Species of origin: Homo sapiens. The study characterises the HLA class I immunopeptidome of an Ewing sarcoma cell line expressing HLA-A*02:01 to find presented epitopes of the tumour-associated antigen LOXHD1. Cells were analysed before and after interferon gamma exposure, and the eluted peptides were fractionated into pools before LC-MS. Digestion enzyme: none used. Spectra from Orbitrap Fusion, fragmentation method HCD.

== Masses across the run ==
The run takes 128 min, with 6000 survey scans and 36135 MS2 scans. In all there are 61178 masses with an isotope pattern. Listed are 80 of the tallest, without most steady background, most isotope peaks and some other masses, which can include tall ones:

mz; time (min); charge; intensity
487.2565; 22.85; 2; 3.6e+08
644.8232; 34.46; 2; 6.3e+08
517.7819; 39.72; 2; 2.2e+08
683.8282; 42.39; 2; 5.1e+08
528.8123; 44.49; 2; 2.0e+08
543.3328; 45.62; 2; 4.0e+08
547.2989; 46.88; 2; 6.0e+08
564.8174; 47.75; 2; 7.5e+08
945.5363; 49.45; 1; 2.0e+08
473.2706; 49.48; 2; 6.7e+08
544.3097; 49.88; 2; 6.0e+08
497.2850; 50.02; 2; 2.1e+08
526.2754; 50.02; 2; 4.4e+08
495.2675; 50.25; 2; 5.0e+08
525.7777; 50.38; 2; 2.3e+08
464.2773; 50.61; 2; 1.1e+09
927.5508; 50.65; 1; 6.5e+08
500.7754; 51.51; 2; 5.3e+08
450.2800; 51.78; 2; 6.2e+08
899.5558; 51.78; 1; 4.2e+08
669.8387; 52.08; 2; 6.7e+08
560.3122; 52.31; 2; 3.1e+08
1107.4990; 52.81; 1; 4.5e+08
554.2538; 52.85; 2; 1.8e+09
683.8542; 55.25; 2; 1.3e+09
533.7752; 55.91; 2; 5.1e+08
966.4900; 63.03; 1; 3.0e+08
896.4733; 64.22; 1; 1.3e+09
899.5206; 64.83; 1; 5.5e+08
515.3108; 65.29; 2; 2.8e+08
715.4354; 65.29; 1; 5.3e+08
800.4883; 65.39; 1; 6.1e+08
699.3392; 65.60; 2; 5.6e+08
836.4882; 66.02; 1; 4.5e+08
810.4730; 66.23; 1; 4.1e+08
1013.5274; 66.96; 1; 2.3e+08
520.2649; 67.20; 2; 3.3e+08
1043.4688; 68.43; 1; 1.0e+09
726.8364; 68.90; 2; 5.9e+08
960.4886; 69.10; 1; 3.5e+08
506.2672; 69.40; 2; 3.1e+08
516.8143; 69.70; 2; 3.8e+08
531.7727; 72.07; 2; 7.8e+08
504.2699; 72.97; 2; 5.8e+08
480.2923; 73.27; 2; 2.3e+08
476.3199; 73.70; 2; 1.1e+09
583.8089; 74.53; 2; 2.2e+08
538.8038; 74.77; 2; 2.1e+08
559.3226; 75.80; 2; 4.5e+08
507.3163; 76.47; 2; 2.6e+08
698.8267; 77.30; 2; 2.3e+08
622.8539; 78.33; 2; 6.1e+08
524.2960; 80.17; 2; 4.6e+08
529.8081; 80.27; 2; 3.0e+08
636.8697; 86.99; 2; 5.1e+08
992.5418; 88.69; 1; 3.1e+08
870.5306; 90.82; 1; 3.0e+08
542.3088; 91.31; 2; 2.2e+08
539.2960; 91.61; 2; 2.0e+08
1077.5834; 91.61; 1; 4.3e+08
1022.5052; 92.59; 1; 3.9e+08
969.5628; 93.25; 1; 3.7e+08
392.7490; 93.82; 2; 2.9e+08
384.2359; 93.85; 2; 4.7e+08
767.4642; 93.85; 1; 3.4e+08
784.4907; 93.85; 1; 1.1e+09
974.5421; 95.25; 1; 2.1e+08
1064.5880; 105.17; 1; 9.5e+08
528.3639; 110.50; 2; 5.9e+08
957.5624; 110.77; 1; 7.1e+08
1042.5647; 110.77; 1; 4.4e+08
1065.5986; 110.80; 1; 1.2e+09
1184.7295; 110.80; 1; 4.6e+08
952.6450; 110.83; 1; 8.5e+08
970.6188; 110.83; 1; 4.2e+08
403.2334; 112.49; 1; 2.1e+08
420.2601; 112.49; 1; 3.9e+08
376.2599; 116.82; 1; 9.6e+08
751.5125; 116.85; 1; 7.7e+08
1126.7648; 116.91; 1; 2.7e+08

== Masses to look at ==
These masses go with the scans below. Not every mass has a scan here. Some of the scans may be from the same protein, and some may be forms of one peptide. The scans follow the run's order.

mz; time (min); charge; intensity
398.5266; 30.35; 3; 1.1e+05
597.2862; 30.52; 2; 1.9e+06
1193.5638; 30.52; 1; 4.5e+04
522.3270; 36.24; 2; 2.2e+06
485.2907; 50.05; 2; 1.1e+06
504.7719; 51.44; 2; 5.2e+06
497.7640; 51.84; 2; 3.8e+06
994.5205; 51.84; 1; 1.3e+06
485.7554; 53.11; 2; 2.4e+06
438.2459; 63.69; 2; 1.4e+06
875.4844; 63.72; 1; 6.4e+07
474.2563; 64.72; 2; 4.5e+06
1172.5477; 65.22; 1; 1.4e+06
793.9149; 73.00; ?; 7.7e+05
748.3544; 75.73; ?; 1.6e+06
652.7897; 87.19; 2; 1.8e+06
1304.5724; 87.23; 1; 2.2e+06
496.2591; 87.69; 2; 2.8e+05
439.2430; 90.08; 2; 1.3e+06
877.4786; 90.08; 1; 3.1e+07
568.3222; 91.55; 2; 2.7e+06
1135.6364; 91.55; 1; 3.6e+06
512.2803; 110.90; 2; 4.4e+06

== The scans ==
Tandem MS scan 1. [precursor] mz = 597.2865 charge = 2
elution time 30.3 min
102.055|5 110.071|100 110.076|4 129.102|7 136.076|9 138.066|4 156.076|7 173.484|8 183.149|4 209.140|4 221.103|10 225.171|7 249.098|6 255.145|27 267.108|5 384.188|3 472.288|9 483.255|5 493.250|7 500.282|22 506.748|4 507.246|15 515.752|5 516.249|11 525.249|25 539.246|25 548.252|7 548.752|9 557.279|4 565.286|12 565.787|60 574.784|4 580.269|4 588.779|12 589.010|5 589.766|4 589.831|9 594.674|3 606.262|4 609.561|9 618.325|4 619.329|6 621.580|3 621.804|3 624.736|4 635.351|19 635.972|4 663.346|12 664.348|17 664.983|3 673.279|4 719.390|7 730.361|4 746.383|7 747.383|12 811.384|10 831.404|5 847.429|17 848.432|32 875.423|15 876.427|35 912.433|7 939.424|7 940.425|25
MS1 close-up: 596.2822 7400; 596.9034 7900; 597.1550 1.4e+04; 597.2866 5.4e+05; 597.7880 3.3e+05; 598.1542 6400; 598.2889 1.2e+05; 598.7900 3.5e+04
What each peak is: 255.145 -> y2 +HV; 384.188 -> y3 +E; 500.282 -> b4; 663.346 -> b5 +Y; 939.424 -> b7 +M[Oxidation]E; 483.255 -> b4-NH3; 746.383 -> b6-CH4SO; 875.423 -> b7-CH4SO; 472.288 -> a4; 635.351 -> a5; 565.286 -> precursor-CH4SO(2+); 507.246 -> int ITEY; 102.055 -> E immonium; 110.071 -> H immonium; 136.076 -> Y immonium
ID: RITEYM[Oxidation]EHV 95%
Source protein: Oxysterol-binding protein-related protein 2 (OSBPL2, Q9H1P3)

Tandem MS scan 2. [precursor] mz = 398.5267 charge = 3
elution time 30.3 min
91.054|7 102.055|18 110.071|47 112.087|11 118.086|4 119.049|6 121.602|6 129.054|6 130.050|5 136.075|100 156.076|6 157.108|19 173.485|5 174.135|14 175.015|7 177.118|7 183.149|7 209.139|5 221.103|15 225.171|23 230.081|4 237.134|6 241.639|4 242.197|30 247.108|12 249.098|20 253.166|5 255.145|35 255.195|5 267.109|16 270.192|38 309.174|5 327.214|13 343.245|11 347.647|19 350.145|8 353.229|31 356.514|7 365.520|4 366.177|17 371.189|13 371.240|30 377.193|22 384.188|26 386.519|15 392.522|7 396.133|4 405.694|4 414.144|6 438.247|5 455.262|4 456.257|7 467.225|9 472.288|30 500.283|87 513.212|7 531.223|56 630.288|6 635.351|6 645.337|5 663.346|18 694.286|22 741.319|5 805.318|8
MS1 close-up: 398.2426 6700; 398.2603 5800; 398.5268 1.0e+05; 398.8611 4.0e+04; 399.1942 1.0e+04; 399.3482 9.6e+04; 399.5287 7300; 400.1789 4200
Same neutral mass as scan 1, in a different charge state and at about the same time. The peaks in common include that scan's b4, b5, y2 and y3.
What each peak is: 118.086 -> y1 +V; 255.145 -> y2 +H; 384.188 -> y3 +E; 531.223 -> y4 +M[Oxidation]; 694.286 -> y5 +Y; 347.647 -> y5(2+); 270.192 -> b2 +RI; 371.240 -> b3 +T; 500.283 -> b4 +E; 663.346 -> b5 +Y; 405.694 -> b6(2+) +M[Oxidation]; 237.134 -> y2-H2O; 366.177 -> y3-H2O; 467.225 -> y4-CH4SO; 513.212 -> y4-H2O; 630.288 -> y5-CH4SO; 805.318 -> y6-H2O; 253.166 -> b2-NH3; 353.229 -> b3-H2O; 177.118 -> b3-H2O(2+); 241.639 -> b4-H2O(2+); 645.337 -> b5-H2O; 242.197 -> a2; 343.245 -> a3; 472.288 -> a4; 635.351 -> a5; 377.193 -> precursor-CH4SO(3+); 392.522 -> precursor-H2O(3+); 249.098 -> int EH-H2O; 267.109 -> int EH; 396.133 -> int M[Oxidation]EH-H2O; 414.144 -> int M[Oxidation]EH; 102.055 -> E immonium; 110.071 -> H immonium; 112.087 -> R-NH3 immonium; 136.075 -> Y immonium
ID: RITEYM[Oxidation]EHV 99%
Source protein: Oxysterol-binding protein-related protein 2 (OSBPL2, Q9H1P3)

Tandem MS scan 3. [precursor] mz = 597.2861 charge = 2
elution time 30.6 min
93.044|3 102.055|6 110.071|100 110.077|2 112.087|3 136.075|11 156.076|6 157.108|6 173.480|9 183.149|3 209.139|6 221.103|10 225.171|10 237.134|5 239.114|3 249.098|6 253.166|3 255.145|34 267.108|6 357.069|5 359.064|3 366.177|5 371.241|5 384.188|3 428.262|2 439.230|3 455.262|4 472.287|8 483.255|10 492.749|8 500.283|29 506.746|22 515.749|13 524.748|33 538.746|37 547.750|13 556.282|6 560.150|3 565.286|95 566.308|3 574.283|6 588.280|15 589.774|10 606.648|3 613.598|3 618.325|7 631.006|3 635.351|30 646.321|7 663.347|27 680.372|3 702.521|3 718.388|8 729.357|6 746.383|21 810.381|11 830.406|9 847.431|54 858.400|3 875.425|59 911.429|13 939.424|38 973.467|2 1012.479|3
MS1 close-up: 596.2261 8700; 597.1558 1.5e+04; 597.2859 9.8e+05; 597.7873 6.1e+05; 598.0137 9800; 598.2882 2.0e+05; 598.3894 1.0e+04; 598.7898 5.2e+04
The same neutral mass as scan 2, in a different charge state and at about the same time. Shared peaks include that scan's b3, b4, b5, y2 and y3.
What each peak is: 255.145 -> y2 +HV; 384.188 -> y3 +E; 371.241 -> b3 +RIT; 500.283 -> b4 +E; 663.347 -> b5 +Y; 810.381 -> b6 +M[Oxidation]; 939.424 -> b7 +E; 538.746 -> b8(2+) +H; 237.134 -> y2-H2O; 366.177 -> y3-H2O; 973.467 -> y8-CH4SO; 253.166 -> b2-NH3; 483.255 -> b4-NH3; 646.321 -> b5-NH3; 746.383 -> b6-CH4SO; 875.425 -> b7-CH4SO; 1012.479 -> b8-CH4SO; 472.287 -> a4; 635.351 -> a5; 911.429 -> a7; 565.286 -> precursor-CH4SO(2+); 588.280 -> precursor-H2O(2+); 102.055 -> E immonium; 110.071 -> H immonium; 112.087 -> R-NH3 immonium; 136.075 -> Y immonium
ID: RITEYM[Oxidation]EHV 99%
Source protein: Oxysterol-binding protein-related protein 2 (OSBPL2, Q9H1P3)

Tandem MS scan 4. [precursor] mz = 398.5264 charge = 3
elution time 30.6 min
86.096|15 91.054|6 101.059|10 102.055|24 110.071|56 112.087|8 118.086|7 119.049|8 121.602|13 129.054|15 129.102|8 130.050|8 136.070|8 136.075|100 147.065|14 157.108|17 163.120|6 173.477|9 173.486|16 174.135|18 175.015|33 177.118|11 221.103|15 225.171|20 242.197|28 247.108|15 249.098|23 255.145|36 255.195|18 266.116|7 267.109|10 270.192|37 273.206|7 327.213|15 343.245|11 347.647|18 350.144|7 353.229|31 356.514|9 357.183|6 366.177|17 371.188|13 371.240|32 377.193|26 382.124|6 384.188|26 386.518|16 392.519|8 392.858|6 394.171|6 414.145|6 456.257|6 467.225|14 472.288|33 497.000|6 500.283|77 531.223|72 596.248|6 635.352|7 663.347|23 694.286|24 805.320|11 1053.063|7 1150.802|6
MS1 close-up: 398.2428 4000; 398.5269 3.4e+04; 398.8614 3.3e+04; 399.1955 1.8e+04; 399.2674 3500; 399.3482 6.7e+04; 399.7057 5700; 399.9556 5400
The same neutral mass as scan 3, in a different charge state and at about the same time. The peaks in common include that scan's b3, b4, b5, y2 and y3.
What each peak is: 118.086 -> y1 +V; 255.145 -> y2 +H; 384.188 -> y3 +E; 531.223 -> y4 +M[Oxidation]; 266.116 -> y4(2+); 694.286 -> y5 +Y; 347.647 -> y5(2+); 270.192 -> b2 +RI; 371.240 -> b3 +T; 500.283 -> b4 +E; 663.347 -> b5 +Y; 366.177 -> y3-H2O; 467.225 -> y4-CH4SO; 805.320 -> y6-H2O; 353.229 -> b3-H2O; 177.118 -> b3-H2O(2+); 242.197 -> a2; 343.245 -> a3; 472.288 -> a4; 635.352 -> a5; 377.193 -> precursor-CH4SO(3+); 392.519 -> precursor-H2O(3+); 249.098 -> int EH-H2O; 267.109 -> int EH; 414.145 -> int M[Oxidation]EH; 86.096 -> L/I immonium; 102.055 -> E immonium; 110.071 -> H immonium; 112.087 -> R-NH3 immonium; 136.075 -> Y immonium
ID: RITEYM[Oxidation]EHV 99%
Source protein: Oxysterol-binding protein-related protein 2 (OSBPL2, Q9H1P3)

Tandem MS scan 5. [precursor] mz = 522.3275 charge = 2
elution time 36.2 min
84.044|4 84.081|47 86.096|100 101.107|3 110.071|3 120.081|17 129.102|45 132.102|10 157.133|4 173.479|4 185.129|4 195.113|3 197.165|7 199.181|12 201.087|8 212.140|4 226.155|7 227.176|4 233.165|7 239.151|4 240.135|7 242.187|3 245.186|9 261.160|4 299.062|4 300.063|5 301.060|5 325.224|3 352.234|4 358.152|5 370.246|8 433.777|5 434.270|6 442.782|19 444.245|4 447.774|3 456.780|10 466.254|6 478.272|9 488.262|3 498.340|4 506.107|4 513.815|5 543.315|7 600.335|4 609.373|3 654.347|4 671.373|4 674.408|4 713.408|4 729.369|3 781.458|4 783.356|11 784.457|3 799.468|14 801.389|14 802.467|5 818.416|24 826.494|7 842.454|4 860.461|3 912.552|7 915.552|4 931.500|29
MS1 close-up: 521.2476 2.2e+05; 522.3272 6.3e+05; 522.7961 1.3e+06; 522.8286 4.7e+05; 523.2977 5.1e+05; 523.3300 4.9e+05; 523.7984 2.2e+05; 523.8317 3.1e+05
What each peak is: 132.102 -> y1 +L; 245.186 -> y2 +L; 674.408 -> y6; 802.467 -> y7 +Q; 915.552 -> y8 +I; 242.187 -> b2 +KI; 370.246 -> b3 +Q; 498.340 -> b4 +K; 799.468 -> b7 +ETA; 912.552 -> b8 +L; 456.780 -> b8(2+); 227.176 -> y2-H2O; 784.457 -> y7-H2O; 352.234 -> b3-H2O; 609.373 -> b5-H2O; 781.458 -> b7-H2O; 447.774 -> b8-H2O(2+); 101.107 -> a1; 513.815 -> precursor-NH3(2+); 84.044 -> E-H2O immonium; 84.081 -> K-NH3 immonium; 86.096 -> L/I immonium
ID: KIQKETALL 99%
Source protein: Eukaryotic translation initiation factor 2A (EIF2A, Q9BY44)

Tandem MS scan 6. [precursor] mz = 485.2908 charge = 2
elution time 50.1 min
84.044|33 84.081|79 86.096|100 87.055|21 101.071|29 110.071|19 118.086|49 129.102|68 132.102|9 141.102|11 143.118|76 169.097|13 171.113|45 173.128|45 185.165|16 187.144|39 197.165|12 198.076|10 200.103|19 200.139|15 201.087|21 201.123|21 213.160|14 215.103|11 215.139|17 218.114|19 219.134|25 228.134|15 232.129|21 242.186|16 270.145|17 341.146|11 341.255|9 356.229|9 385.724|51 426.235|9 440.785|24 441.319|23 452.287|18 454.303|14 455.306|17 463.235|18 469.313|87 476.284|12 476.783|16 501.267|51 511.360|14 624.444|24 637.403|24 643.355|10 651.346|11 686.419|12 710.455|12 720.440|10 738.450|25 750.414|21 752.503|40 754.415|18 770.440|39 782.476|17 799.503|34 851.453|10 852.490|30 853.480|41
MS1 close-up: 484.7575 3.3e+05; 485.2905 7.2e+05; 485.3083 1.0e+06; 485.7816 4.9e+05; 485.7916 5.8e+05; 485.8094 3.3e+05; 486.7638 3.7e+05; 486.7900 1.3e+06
What each peak is: 118.086 -> y1 +V; 232.129 -> y2 +N; 501.267 -> y5 +PAT; 242.186 -> b2 +KL; 356.229 -> b3 +N; 469.313 -> b4 +I; 637.403 -> b6 +PA; 738.450 -> b7 +T; 852.490 -> b8 +N; 215.103 -> y2-NH3; 452.287 -> b4-NH3; 720.440 -> b7-H2O; 441.319 -> a4; 710.455 -> a7; 476.284 -> precursor-H2O(2+); 270.145 -> int PAT; 84.081 -> K-NH3 immonium; 86.096 -> L/I immonium; 87.055 -> N immonium
ID: KLNIPATNV 99%
Source protein: Phosphoserine phosphatase (PSPH, P78330)

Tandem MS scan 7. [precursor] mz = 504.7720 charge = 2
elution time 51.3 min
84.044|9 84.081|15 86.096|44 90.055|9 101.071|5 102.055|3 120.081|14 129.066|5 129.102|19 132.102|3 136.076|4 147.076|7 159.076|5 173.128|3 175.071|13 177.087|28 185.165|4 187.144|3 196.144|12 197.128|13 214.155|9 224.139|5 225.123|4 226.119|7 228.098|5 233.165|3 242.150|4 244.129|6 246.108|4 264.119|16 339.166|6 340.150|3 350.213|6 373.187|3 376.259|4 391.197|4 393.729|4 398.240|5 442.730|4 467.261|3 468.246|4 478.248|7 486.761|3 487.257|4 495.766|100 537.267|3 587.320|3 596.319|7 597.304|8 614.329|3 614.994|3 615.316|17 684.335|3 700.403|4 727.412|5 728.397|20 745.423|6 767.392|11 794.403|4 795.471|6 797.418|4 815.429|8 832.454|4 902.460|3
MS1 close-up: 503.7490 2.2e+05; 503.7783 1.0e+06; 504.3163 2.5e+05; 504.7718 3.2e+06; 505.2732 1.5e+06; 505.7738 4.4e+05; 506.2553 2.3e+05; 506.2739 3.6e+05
What each peak is: 90.055 -> y1 +A; 177.087 -> y2 +S; 264.119 -> y3 +S; 767.392 -> y7; 242.150 -> b2 +QL; 745.423 -> b6; 832.454 -> b7 +S; 159.076 -> y2-H2O; 246.108 -> y3-H2O; 224.139 -> b2-H2O; 225.123 -> b2-NH3; 339.166 -> b3-H2O; 340.150 -> b3-NH3; 467.261 -> b4-H2O; 468.246 -> b4-NH3; 614.329 -> b5-H2O; 615.316 -> b5-NH3; 727.412 -> b6-H2O; 728.397 -> b6-NH3; 815.429 -> b7-NH3; 902.460 -> b8-NH3; 101.071 -> a1; 214.155 -> a2; 495.766 -> precursor-H2O(2+); 147.076 -> int SS-CO; 175.071 -> int SS; 244.129 -> int DK; 391.197 -> int DKF; 84.044 -> Q-NH3 immonium; 84.081 -> K-NH3 immonium; 86.096 -> L/I immonium; 120.081 -> F immonium
ID: QLDKFISSA 99%
Source protein: Coiled-coil domain-containing protein 106 (CCDC106, Q9BWC9)

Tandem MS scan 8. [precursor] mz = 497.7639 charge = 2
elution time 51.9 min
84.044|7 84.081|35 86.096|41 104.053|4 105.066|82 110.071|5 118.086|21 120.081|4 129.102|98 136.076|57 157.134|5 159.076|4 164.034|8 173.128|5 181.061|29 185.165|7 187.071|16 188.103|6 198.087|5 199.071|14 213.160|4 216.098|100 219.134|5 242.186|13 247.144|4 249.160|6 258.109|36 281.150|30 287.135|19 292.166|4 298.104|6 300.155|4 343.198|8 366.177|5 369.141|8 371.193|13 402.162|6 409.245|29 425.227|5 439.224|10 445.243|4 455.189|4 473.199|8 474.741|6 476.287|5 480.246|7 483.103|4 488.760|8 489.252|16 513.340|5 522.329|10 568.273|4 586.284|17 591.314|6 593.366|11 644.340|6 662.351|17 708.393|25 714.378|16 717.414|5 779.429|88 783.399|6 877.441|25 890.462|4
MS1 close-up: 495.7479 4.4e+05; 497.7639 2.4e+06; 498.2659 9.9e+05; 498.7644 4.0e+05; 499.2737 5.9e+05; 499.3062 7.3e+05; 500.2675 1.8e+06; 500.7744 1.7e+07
What each peak is: 118.086 -> y1 +V; 281.150 -> y2 +Y; 409.245 -> y3 +K; 522.329 -> y4 +L; 593.366 -> y5 +A; 708.393 -> y6 +D; 779.429 -> y7 +A; 216.098 -> b2 +SQ; 287.135 -> b3 +A; 402.162 -> b4 +D; 473.199 -> b5 +A; 586.284 -> b6 +L; 714.378 -> b7 +K; 877.441 -> b8 +Y; 439.224 -> b8(2+); 890.462 -> y8-NH3; 445.243 -> y8-H2O(2+); 198.087 -> b2-H2O; 199.071 -> b2-NH3; 455.189 -> b5-H2O; 568.273 -> b6-H2O; 188.103 -> a2; 488.760 -> precursor-H2O(2+); 489.252 -> precursor-NH3(2+); 159.076 -> int AD-CO; 187.071 -> int AD; 242.186 -> int LK; 258.109 -> int ADA; 292.166 -> int KY; 300.155 -> int DAL; 371.193 -> int ADAL; 476.287 -> int ALKY; 84.044 -> Q-NH3 immonium; 84.081 -> K-NH3 immonium; 86.096 -> L/I immonium; 136.076 -> Y immonium
ID: SQADALKYV 99%
Source protein: Histone-lysine N-methyltransferase EZH1 (EZH1, Q92800) (or a close relative)

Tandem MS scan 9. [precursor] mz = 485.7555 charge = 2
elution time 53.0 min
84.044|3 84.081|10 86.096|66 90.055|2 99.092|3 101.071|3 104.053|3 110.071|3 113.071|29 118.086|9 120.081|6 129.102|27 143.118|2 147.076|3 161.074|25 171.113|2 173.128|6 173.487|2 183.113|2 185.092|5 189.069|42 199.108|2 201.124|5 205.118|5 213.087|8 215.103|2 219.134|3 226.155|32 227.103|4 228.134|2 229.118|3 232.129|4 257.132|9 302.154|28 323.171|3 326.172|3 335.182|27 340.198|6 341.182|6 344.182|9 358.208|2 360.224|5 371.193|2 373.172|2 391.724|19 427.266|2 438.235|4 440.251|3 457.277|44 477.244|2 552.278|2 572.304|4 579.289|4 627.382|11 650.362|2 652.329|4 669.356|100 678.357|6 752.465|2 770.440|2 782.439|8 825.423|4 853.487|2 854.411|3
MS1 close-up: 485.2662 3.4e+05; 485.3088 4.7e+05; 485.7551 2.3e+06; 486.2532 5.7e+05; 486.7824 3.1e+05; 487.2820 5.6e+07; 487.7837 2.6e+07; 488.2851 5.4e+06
What each peak is: 118.086 -> y1 +V; 232.129 -> y2 +N; 360.224 -> y3 +K; 457.277 -> y4 +P; 572.304 -> y5 +D; 669.356 -> y6 +P; 335.182 -> y6(2+); 782.439 -> y7 +L; 391.724 -> y7(2+); 189.069 -> b2 +GM; 302.154 -> b3 +L; 215.103 -> y2-NH3; 440.251 -> y4-NH3; 652.329 -> y6-NH3; 161.074 -> a2; 477.244 -> precursor-NH3(2+); 185.092 -> int PD-CO; 213.087 -> int PD; 226.155 -> int PK; 326.172 -> int LPD; 340.198 -> int PKN; 341.182 -> int DPK; 438.235 -> int PDPK; 552.278 -> int PDPKN; 84.081 -> K-NH3 immonium; 86.096 -> L/I immonium; 104.053 -> M immonium
ID: GMLPDPKNV 99%
Source protein: ADP/ATP translocase 1 (SLC25A4, P12235)

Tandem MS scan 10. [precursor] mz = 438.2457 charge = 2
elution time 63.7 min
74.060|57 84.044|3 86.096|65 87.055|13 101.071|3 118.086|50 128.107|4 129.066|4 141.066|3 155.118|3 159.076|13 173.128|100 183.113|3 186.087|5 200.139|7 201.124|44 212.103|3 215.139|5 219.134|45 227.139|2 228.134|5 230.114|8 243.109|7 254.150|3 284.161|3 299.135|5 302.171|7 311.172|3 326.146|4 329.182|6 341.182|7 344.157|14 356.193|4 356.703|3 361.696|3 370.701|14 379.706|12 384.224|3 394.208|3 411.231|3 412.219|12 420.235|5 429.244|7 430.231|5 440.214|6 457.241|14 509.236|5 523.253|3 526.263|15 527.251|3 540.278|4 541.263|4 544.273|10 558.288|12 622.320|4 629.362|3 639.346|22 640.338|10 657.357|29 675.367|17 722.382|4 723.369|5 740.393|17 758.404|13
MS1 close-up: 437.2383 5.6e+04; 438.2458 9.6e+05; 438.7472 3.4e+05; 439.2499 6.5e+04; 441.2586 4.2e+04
What each peak is: 118.086 -> y1 +V; 219.134 -> y2 +T; 675.367 -> y7; 201.124 -> b2 +SL; 302.171 -> b3 +T; 430.231 -> b5 +GA; 544.273 -> b6 +N; 657.357 -> b7 +I; 758.404 -> b8 +T; 183.113 -> b2-H2O; 284.161 -> b3-H2O; 341.182 -> b4-H2O; 412.219 -> b5-H2O; 526.263 -> b6-H2O; 527.251 -> b6-NH3; 639.346 -> b7-H2O; 740.393 -> b8-H2O; 173.128 -> a2; 629.362 -> a7; 429.244 -> precursor-H2O(2+); 101.071 -> int GA-CO; 129.066 -> int GA; 141.066 -> int TG-H2O; 159.076 -> int TG; 186.087 -> int AN; 200.139 -> int NI-CO; 212.103 -> int TGA-H2O; 215.139 -> int LT; 228.134 -> int NI; 230.114 -> int TGA; 243.109 -> int GAN; 311.172 -> int NIT-H2O; 329.182 -> int NIT; 344.157 -> int TGAN; 356.193 -> int GANI; 74.060 -> T immonium; 86.096 -> L/I immonium; 87.055 -> N immonium
ID: SLTGANITV 95%
Source protein: DNA-dependent metalloprotease SPRTN (SPRTN, Q9H040)

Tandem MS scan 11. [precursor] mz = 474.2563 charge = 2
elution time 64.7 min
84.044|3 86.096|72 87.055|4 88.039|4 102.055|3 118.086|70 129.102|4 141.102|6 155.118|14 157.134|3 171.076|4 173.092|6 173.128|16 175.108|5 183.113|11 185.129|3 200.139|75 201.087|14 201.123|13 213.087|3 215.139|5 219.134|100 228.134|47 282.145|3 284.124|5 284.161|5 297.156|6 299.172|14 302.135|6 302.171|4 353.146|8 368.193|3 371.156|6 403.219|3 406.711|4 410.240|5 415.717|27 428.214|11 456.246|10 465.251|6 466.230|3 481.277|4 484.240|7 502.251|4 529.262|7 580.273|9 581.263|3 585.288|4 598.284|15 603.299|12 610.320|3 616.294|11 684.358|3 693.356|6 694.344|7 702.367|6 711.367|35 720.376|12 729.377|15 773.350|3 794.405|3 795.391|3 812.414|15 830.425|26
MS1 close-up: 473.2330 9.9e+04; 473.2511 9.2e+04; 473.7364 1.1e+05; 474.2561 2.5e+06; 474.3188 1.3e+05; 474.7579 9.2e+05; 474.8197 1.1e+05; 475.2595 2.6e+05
What each peak is: 118.086 -> y1 +V; 219.134 -> y2 +T; 720.376 -> y7; 228.134 -> b2 +NI; 299.172 -> b3 +A; 428.214 -> b4 +E; 529.262 -> b5 +T; 616.294 -> b6 +S; 729.377 -> b7 +L; 830.425 -> b8 +T; 201.123 -> y2-H2O; 702.367 -> y7-H2O; 282.145 -> b3-NH3; 598.284 -> b6-H2O; 711.367 -> b7-H2O; 812.414 -> b8-H2O; 87.055 -> a1; 200.139 -> a2; 465.251 -> precursor-H2O(2+); 157.134 -> int IA-CO; 173.092 -> int AE-CO; 185.129 -> int IA; 201.087 -> int AE; 215.139 -> int LT; 284.124 -> int AET-H2O; 284.161 -> int TSL-H2O; 302.135 -> int AET; 302.171 -> int TSL; 403.219 -> int TSLT; 84.044 -> E-H2O immonium; 86.096 -> L/I immonium; 102.055 -> E immonium
ID: NIAETSLTV 75%; else NIAETSITV 25%
Source protein: Pre-mRNA-splicing factor ATP-dependent RNA helicase PRP16 (DHX38, Q92620) (or a close relative)

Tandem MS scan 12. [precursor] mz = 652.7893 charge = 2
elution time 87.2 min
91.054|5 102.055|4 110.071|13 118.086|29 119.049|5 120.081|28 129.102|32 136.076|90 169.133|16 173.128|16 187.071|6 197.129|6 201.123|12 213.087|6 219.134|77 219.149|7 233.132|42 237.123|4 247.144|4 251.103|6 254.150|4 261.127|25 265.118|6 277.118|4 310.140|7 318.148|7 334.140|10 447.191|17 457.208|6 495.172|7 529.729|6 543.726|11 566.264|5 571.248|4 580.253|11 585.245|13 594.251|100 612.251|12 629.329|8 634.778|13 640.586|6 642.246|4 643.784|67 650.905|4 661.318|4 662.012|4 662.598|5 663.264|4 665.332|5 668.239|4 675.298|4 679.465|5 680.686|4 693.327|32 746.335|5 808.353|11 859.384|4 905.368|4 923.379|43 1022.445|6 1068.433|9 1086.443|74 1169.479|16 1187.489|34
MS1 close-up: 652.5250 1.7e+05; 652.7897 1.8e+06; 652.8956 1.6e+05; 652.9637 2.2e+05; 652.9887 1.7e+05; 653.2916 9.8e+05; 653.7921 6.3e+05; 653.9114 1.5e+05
What each peak is: 118.086 -> y1 +V; 219.134 -> y2 +T; 612.251 -> y5 +DDY; 261.127 -> b2 +M[Oxidation]L; 318.148 -> b3 +G; 447.191 -> b4 +E; 693.327 -> b6 +FV; 808.353 -> b7 +D; 923.379 -> b8 +D; 1086.443 -> b9 +Y; 1187.489 -> b10 +T; 201.123 -> y2-H2O; 197.129 -> b2-CH4SO; 254.150 -> b3-CH4SO; 629.329 -> b6-CH4SO; 859.384 -> b8-CH4SO; 905.368 -> b8-H2O; 1022.445 -> b9-CH4SO; 1068.433 -> b9-H2O; 1169.479 -> b10-H2O; 233.132 -> a2; 665.332 -> a6; 643.784 -> precursor-H2O(2+); 187.071 -> int GE; 219.149 -> int FV-CO; 237.123 -> int YT-CO; 247.144 -> int FV; 265.118 -> int YT; 277.118 -> int EF; 334.140 -> int GEF; 495.172 -> int DDYT; 102.055 -> E immonium; 120.081 -> F immonium; 136.076 -> Y immonium
ID: M[Oxidation]LGEFVDDYTV 99%
Source protein: 26S proteasome non-ATPase regulatory subunit 14 (PSMD14, O00487)

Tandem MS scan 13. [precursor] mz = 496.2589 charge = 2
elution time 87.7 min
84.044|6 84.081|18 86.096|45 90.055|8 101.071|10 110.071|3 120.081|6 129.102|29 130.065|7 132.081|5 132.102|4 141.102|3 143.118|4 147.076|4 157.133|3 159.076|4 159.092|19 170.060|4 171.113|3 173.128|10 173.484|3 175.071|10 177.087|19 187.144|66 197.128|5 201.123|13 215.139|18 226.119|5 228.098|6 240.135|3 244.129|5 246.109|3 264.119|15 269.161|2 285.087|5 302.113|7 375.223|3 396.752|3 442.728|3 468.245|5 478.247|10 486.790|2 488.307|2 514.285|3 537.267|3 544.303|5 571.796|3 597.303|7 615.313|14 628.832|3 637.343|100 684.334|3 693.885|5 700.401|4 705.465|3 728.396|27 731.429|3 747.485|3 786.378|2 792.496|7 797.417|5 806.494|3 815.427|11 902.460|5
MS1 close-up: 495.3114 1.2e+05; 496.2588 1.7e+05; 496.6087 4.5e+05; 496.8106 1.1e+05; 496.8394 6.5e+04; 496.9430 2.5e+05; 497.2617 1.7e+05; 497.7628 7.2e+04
Relative to scan 7, the neutral mass is about 17.03 Da lighter. Shared peaks include scan 7's y1, y2 and y3. Shifted by that mass: scan 7's b6 to 728.396, b7 to 815.427.
What each peak is: 90.055 -> y1 +A; 177.087 -> y2 +S; 264.119 -> y3 +S; 468.245 -> b4; 615.313 -> b5 +F; 728.396 -> b6 +I; 815.427 -> b7 +S; 902.460 -> b8 +S; 159.076 -> y2-H2O; 246.109 -> y3-H2O; 597.303 -> b5-H2O; 797.417 -> b7-H2O; 442.728 -> b8-H2O(2+); 84.044 -> a1; 197.128 -> a2; 700.401 -> a6; 84.081 -> K-NH3 immonium; 86.096 -> L/I immonium; 101.071 -> Q immonium; 120.081 -> F immonium
ID: [Gln->pyro-Glu]-QLDKFISSA 60%; else EKQQTLSSA 25%; else KDENKLSSA 15%
Source protein: Coiled-coil domain-containing protein 106 (CCDC106, Q9BWC9), if the peptide is right

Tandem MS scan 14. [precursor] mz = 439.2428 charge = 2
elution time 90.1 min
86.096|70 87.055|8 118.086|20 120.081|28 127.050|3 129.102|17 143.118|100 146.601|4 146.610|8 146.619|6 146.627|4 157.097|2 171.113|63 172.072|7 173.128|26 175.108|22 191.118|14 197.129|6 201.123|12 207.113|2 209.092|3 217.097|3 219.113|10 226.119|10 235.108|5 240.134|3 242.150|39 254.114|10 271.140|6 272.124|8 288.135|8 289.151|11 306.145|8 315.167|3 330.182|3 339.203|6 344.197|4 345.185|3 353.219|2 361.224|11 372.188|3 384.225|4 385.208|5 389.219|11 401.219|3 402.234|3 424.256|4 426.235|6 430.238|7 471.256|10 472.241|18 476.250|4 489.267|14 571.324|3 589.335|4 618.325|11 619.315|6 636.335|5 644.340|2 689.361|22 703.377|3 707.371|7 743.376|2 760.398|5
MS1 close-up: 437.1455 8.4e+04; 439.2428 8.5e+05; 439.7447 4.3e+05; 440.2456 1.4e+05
What each peak is: 118.086 -> y1 +V; 175.108 -> y2 +G; 289.151 -> y3 +N; 402.234 -> y4 +L; 489.267 -> y5 +S; 636.335 -> y6 +F; 707.371 -> y7 +A; 171.113 -> b2 +GL; 242.150 -> b3 +A; 389.219 -> b4 +F; 476.250 -> b5 +S; 589.335 -> b6 +L; 703.377 -> b7 +N; 760.398 -> b8 +G; 157.097 -> y2-H2O; 271.140 -> y3-H2O; 272.124 -> y3-NH3; 384.225 -> y4-H2O; 385.208 -> y4-NH3; 471.256 -> y5-H2O; 472.241 -> y5-NH3; 618.325 -> y6-H2O; 689.361 -> y7-H2O; 571.324 -> b6-H2O; 743.376 -> b8-NH3; 143.118 -> a2; 361.224 -> a4; 430.238 -> precursor-H2O(2+); 172.072 -> int NG; 173.128 -> int SL-CO; 191.118 -> int AF-CO; 201.123 -> int SL; 207.113 -> int FS-CO; 217.097 -> int FS-H2O; 219.113 -> int AF; 235.108 -> int FS; 288.135 -> int AFS-H2O; 306.145 -> int AFS; 315.167 -> int SLN; 372.188 -> int SLNG; 86.096 -> L/I immonium; 87.055 -> N immonium; 120.081 -> F immonium
ID: GLAFSLNGV 99%
Source protein: Signal peptide peptidase (HM13, Q8TCT9)

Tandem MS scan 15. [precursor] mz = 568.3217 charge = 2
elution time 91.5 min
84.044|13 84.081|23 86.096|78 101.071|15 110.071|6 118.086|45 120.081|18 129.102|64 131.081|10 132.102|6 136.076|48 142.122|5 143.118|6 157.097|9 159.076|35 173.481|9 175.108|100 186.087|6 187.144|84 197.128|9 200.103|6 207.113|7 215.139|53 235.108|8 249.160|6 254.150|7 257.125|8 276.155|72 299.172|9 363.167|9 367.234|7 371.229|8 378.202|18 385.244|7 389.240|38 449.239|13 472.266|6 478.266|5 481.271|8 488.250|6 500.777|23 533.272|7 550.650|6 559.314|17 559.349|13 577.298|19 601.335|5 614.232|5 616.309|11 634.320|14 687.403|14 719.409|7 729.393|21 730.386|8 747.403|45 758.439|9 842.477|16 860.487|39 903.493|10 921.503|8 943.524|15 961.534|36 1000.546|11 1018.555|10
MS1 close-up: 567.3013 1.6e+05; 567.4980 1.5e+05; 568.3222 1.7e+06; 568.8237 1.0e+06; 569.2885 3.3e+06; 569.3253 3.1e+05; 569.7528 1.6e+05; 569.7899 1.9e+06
What each peak is: 118.086 -> y1 +V; 175.108 -> y2 +G; 276.155 -> y3 +T; 389.240 -> y4 +L; 559.349 -> y6 +GL; 687.403 -> y7 +Q; 758.439 -> y8 +A; 921.503 -> y9 +Y; 215.139 -> b2 +TL; 378.202 -> b3 +Y; 449.239 -> b4 +A; 577.298 -> b5 +Q; 634.320 -> b6 +G; 747.403 -> b7 +L; 860.487 -> b8 +L; 961.534 -> b9 +T; 1018.555 -> b10 +G; 157.097 -> y2-H2O; 371.229 -> y4-H2O; 903.493 -> y9-H2O; 197.128 -> b2-H2O; 616.309 -> b6-H2O; 729.393 -> b7-H2O; 842.477 -> b8-H2O; 943.524 -> b9-H2O; 1000.546 -> b10-H2O; 187.144 -> a2; 719.409 -> a7; 559.314 -> precursor-H2O(2+); 131.081 -> int TG-CO; 159.076 -> int TG; 186.087 -> int QG; 200.103 -> int AQ; 207.113 -> int YA-CO; 235.108 -> int YA; 257.125 -> int AQG; 299.172 -> int QGL; 363.167 -> int YAQ; 385.244 -> int GLLT; 84.044 -> Q-NH3 immonium; 86.096 -> L/I immonium; 101.071 -> Q immonium; 136.076 -> Y immonium
ID: TLYAQGLLTGV 99%
Source protein: Actin-related protein 2 (ACTR2, P61160)

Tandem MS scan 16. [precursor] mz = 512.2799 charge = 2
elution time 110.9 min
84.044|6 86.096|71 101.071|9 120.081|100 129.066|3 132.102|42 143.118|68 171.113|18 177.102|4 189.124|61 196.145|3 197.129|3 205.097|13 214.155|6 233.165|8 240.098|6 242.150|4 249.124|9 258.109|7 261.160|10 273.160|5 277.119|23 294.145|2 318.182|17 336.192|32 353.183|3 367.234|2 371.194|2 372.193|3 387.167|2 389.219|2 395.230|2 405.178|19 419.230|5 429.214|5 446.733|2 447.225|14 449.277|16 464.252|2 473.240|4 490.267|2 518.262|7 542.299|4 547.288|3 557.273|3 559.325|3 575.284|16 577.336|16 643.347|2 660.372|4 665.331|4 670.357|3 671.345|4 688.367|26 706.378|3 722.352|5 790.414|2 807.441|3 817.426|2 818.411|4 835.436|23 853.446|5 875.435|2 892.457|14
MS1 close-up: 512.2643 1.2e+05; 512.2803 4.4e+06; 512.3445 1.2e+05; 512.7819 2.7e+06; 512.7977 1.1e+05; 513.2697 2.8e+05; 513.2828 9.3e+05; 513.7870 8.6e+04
What each peak is: 132.102 -> y1 +L; 189.124 -> y2 +G; 336.192 -> y3 +F; 449.277 -> y4 +I; 577.336 -> y5 +Q; 706.378 -> y6 +E; 853.446 -> y7 +F; 171.113 -> b2 +GI; 318.182 -> b3 +F; 447.225 -> b4 +E; 575.284 -> b5 +Q; 688.367 -> b6 +I; 835.436 -> b7 +F; 892.457 -> b8 +G; 429.214 -> b4-H2O; 557.273 -> b5-H2O; 670.357 -> b6-H2O; 671.345 -> b6-NH3; 817.426 -> b7-H2O; 818.411 -> b7-NH3; 875.435 -> b8-NH3; 143.118 -> a2; 419.230 -> a4; 547.288 -> a5; 660.372 -> a6; 807.441 -> a7; 177.102 -> int FG-CO; 205.097 -> int FG; 214.155 -> int QI-CO; 233.165 -> int IF-CO; 240.098 -> int EQ-H2O; 242.150 -> int QI; 249.124 -> int FE-CO; 258.109 -> int EQ; 261.160 -> int IF; 277.119 -> int FE; 353.183 -> int EQI-H2O; 371.194 -> int EQI; 387.167 -> int FEQ-H2O; 389.219 -> int QIF; 405.178 -> int FEQ; 518.262 -> int IFEQ; 84.044 -> E-H2O immonium; 86.096 -> L/I immonium; 101.071 -> Q immonium; 120.081 -> F immonium
ID: GIFEQIFGL 99%
Source protein: Uncharacterized protein C3orf38 (C3orf38, Q5JPI3)

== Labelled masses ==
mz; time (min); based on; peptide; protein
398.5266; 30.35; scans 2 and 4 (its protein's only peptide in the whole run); RITEYM[Oxidation]EHV; OSBPL2 (rests on one peptide)
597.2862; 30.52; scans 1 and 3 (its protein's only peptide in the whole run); RITEYM[Oxidation]EHV; OSBPL2 (rests on one peptide)
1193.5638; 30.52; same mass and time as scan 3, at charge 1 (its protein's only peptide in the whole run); RITEYM[Oxidation]EHV; OSBPL2 (rests on one peptide)
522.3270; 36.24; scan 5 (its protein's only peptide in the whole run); KIQKETALL; EIF2A (rests on one peptide)
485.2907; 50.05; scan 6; KLNIPATNV; PSPH
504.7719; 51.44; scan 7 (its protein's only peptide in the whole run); QLDKFISSA; CCDC106 (rests on one peptide)
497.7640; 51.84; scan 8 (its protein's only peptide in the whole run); SQADALKYV; EZH1 (or a close relative) (rests on one peptide)
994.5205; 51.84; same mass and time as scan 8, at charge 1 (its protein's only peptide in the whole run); SQADALKYV; EZH1 (or a close relative) (rests on one peptide)
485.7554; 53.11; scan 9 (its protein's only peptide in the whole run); GMLPDPKNV; SLC25A4 (rests on one peptide)
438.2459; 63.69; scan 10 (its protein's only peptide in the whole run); SLTGANITV; SPRTN (rests on one peptide)
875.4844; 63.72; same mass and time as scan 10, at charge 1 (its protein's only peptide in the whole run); SLTGANITV; SPRTN (rests on one peptide)
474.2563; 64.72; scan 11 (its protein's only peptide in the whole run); NIAETSLTV (I or L uncertain); DHX38 (or a close relative) (rests on one peptide)
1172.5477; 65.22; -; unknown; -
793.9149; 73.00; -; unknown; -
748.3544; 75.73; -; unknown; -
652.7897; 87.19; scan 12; M[Oxidation]LGEFVDDYTV; PSMD14
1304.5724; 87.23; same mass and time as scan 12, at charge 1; M[Oxidation]LGEFVDDYTV; PSMD14
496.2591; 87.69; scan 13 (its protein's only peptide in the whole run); [Gln->pyro-Glu]-QLDKFISSA (uncertain); CCDC106, if the peptide is right (rests on one peptide)
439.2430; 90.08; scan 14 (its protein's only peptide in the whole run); GLAFSLNGV; HM13 (rests on one peptide)
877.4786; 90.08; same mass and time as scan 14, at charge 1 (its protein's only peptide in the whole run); GLAFSLNGV; HM13 (rests on one peptide)
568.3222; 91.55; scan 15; TLYAQGLLTGV; ACTR2
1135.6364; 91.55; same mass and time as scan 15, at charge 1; TLYAQGLLTGV; ACTR2
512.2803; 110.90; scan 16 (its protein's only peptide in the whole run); GIFEQIFGL; C3orf38 (rests on one peptide)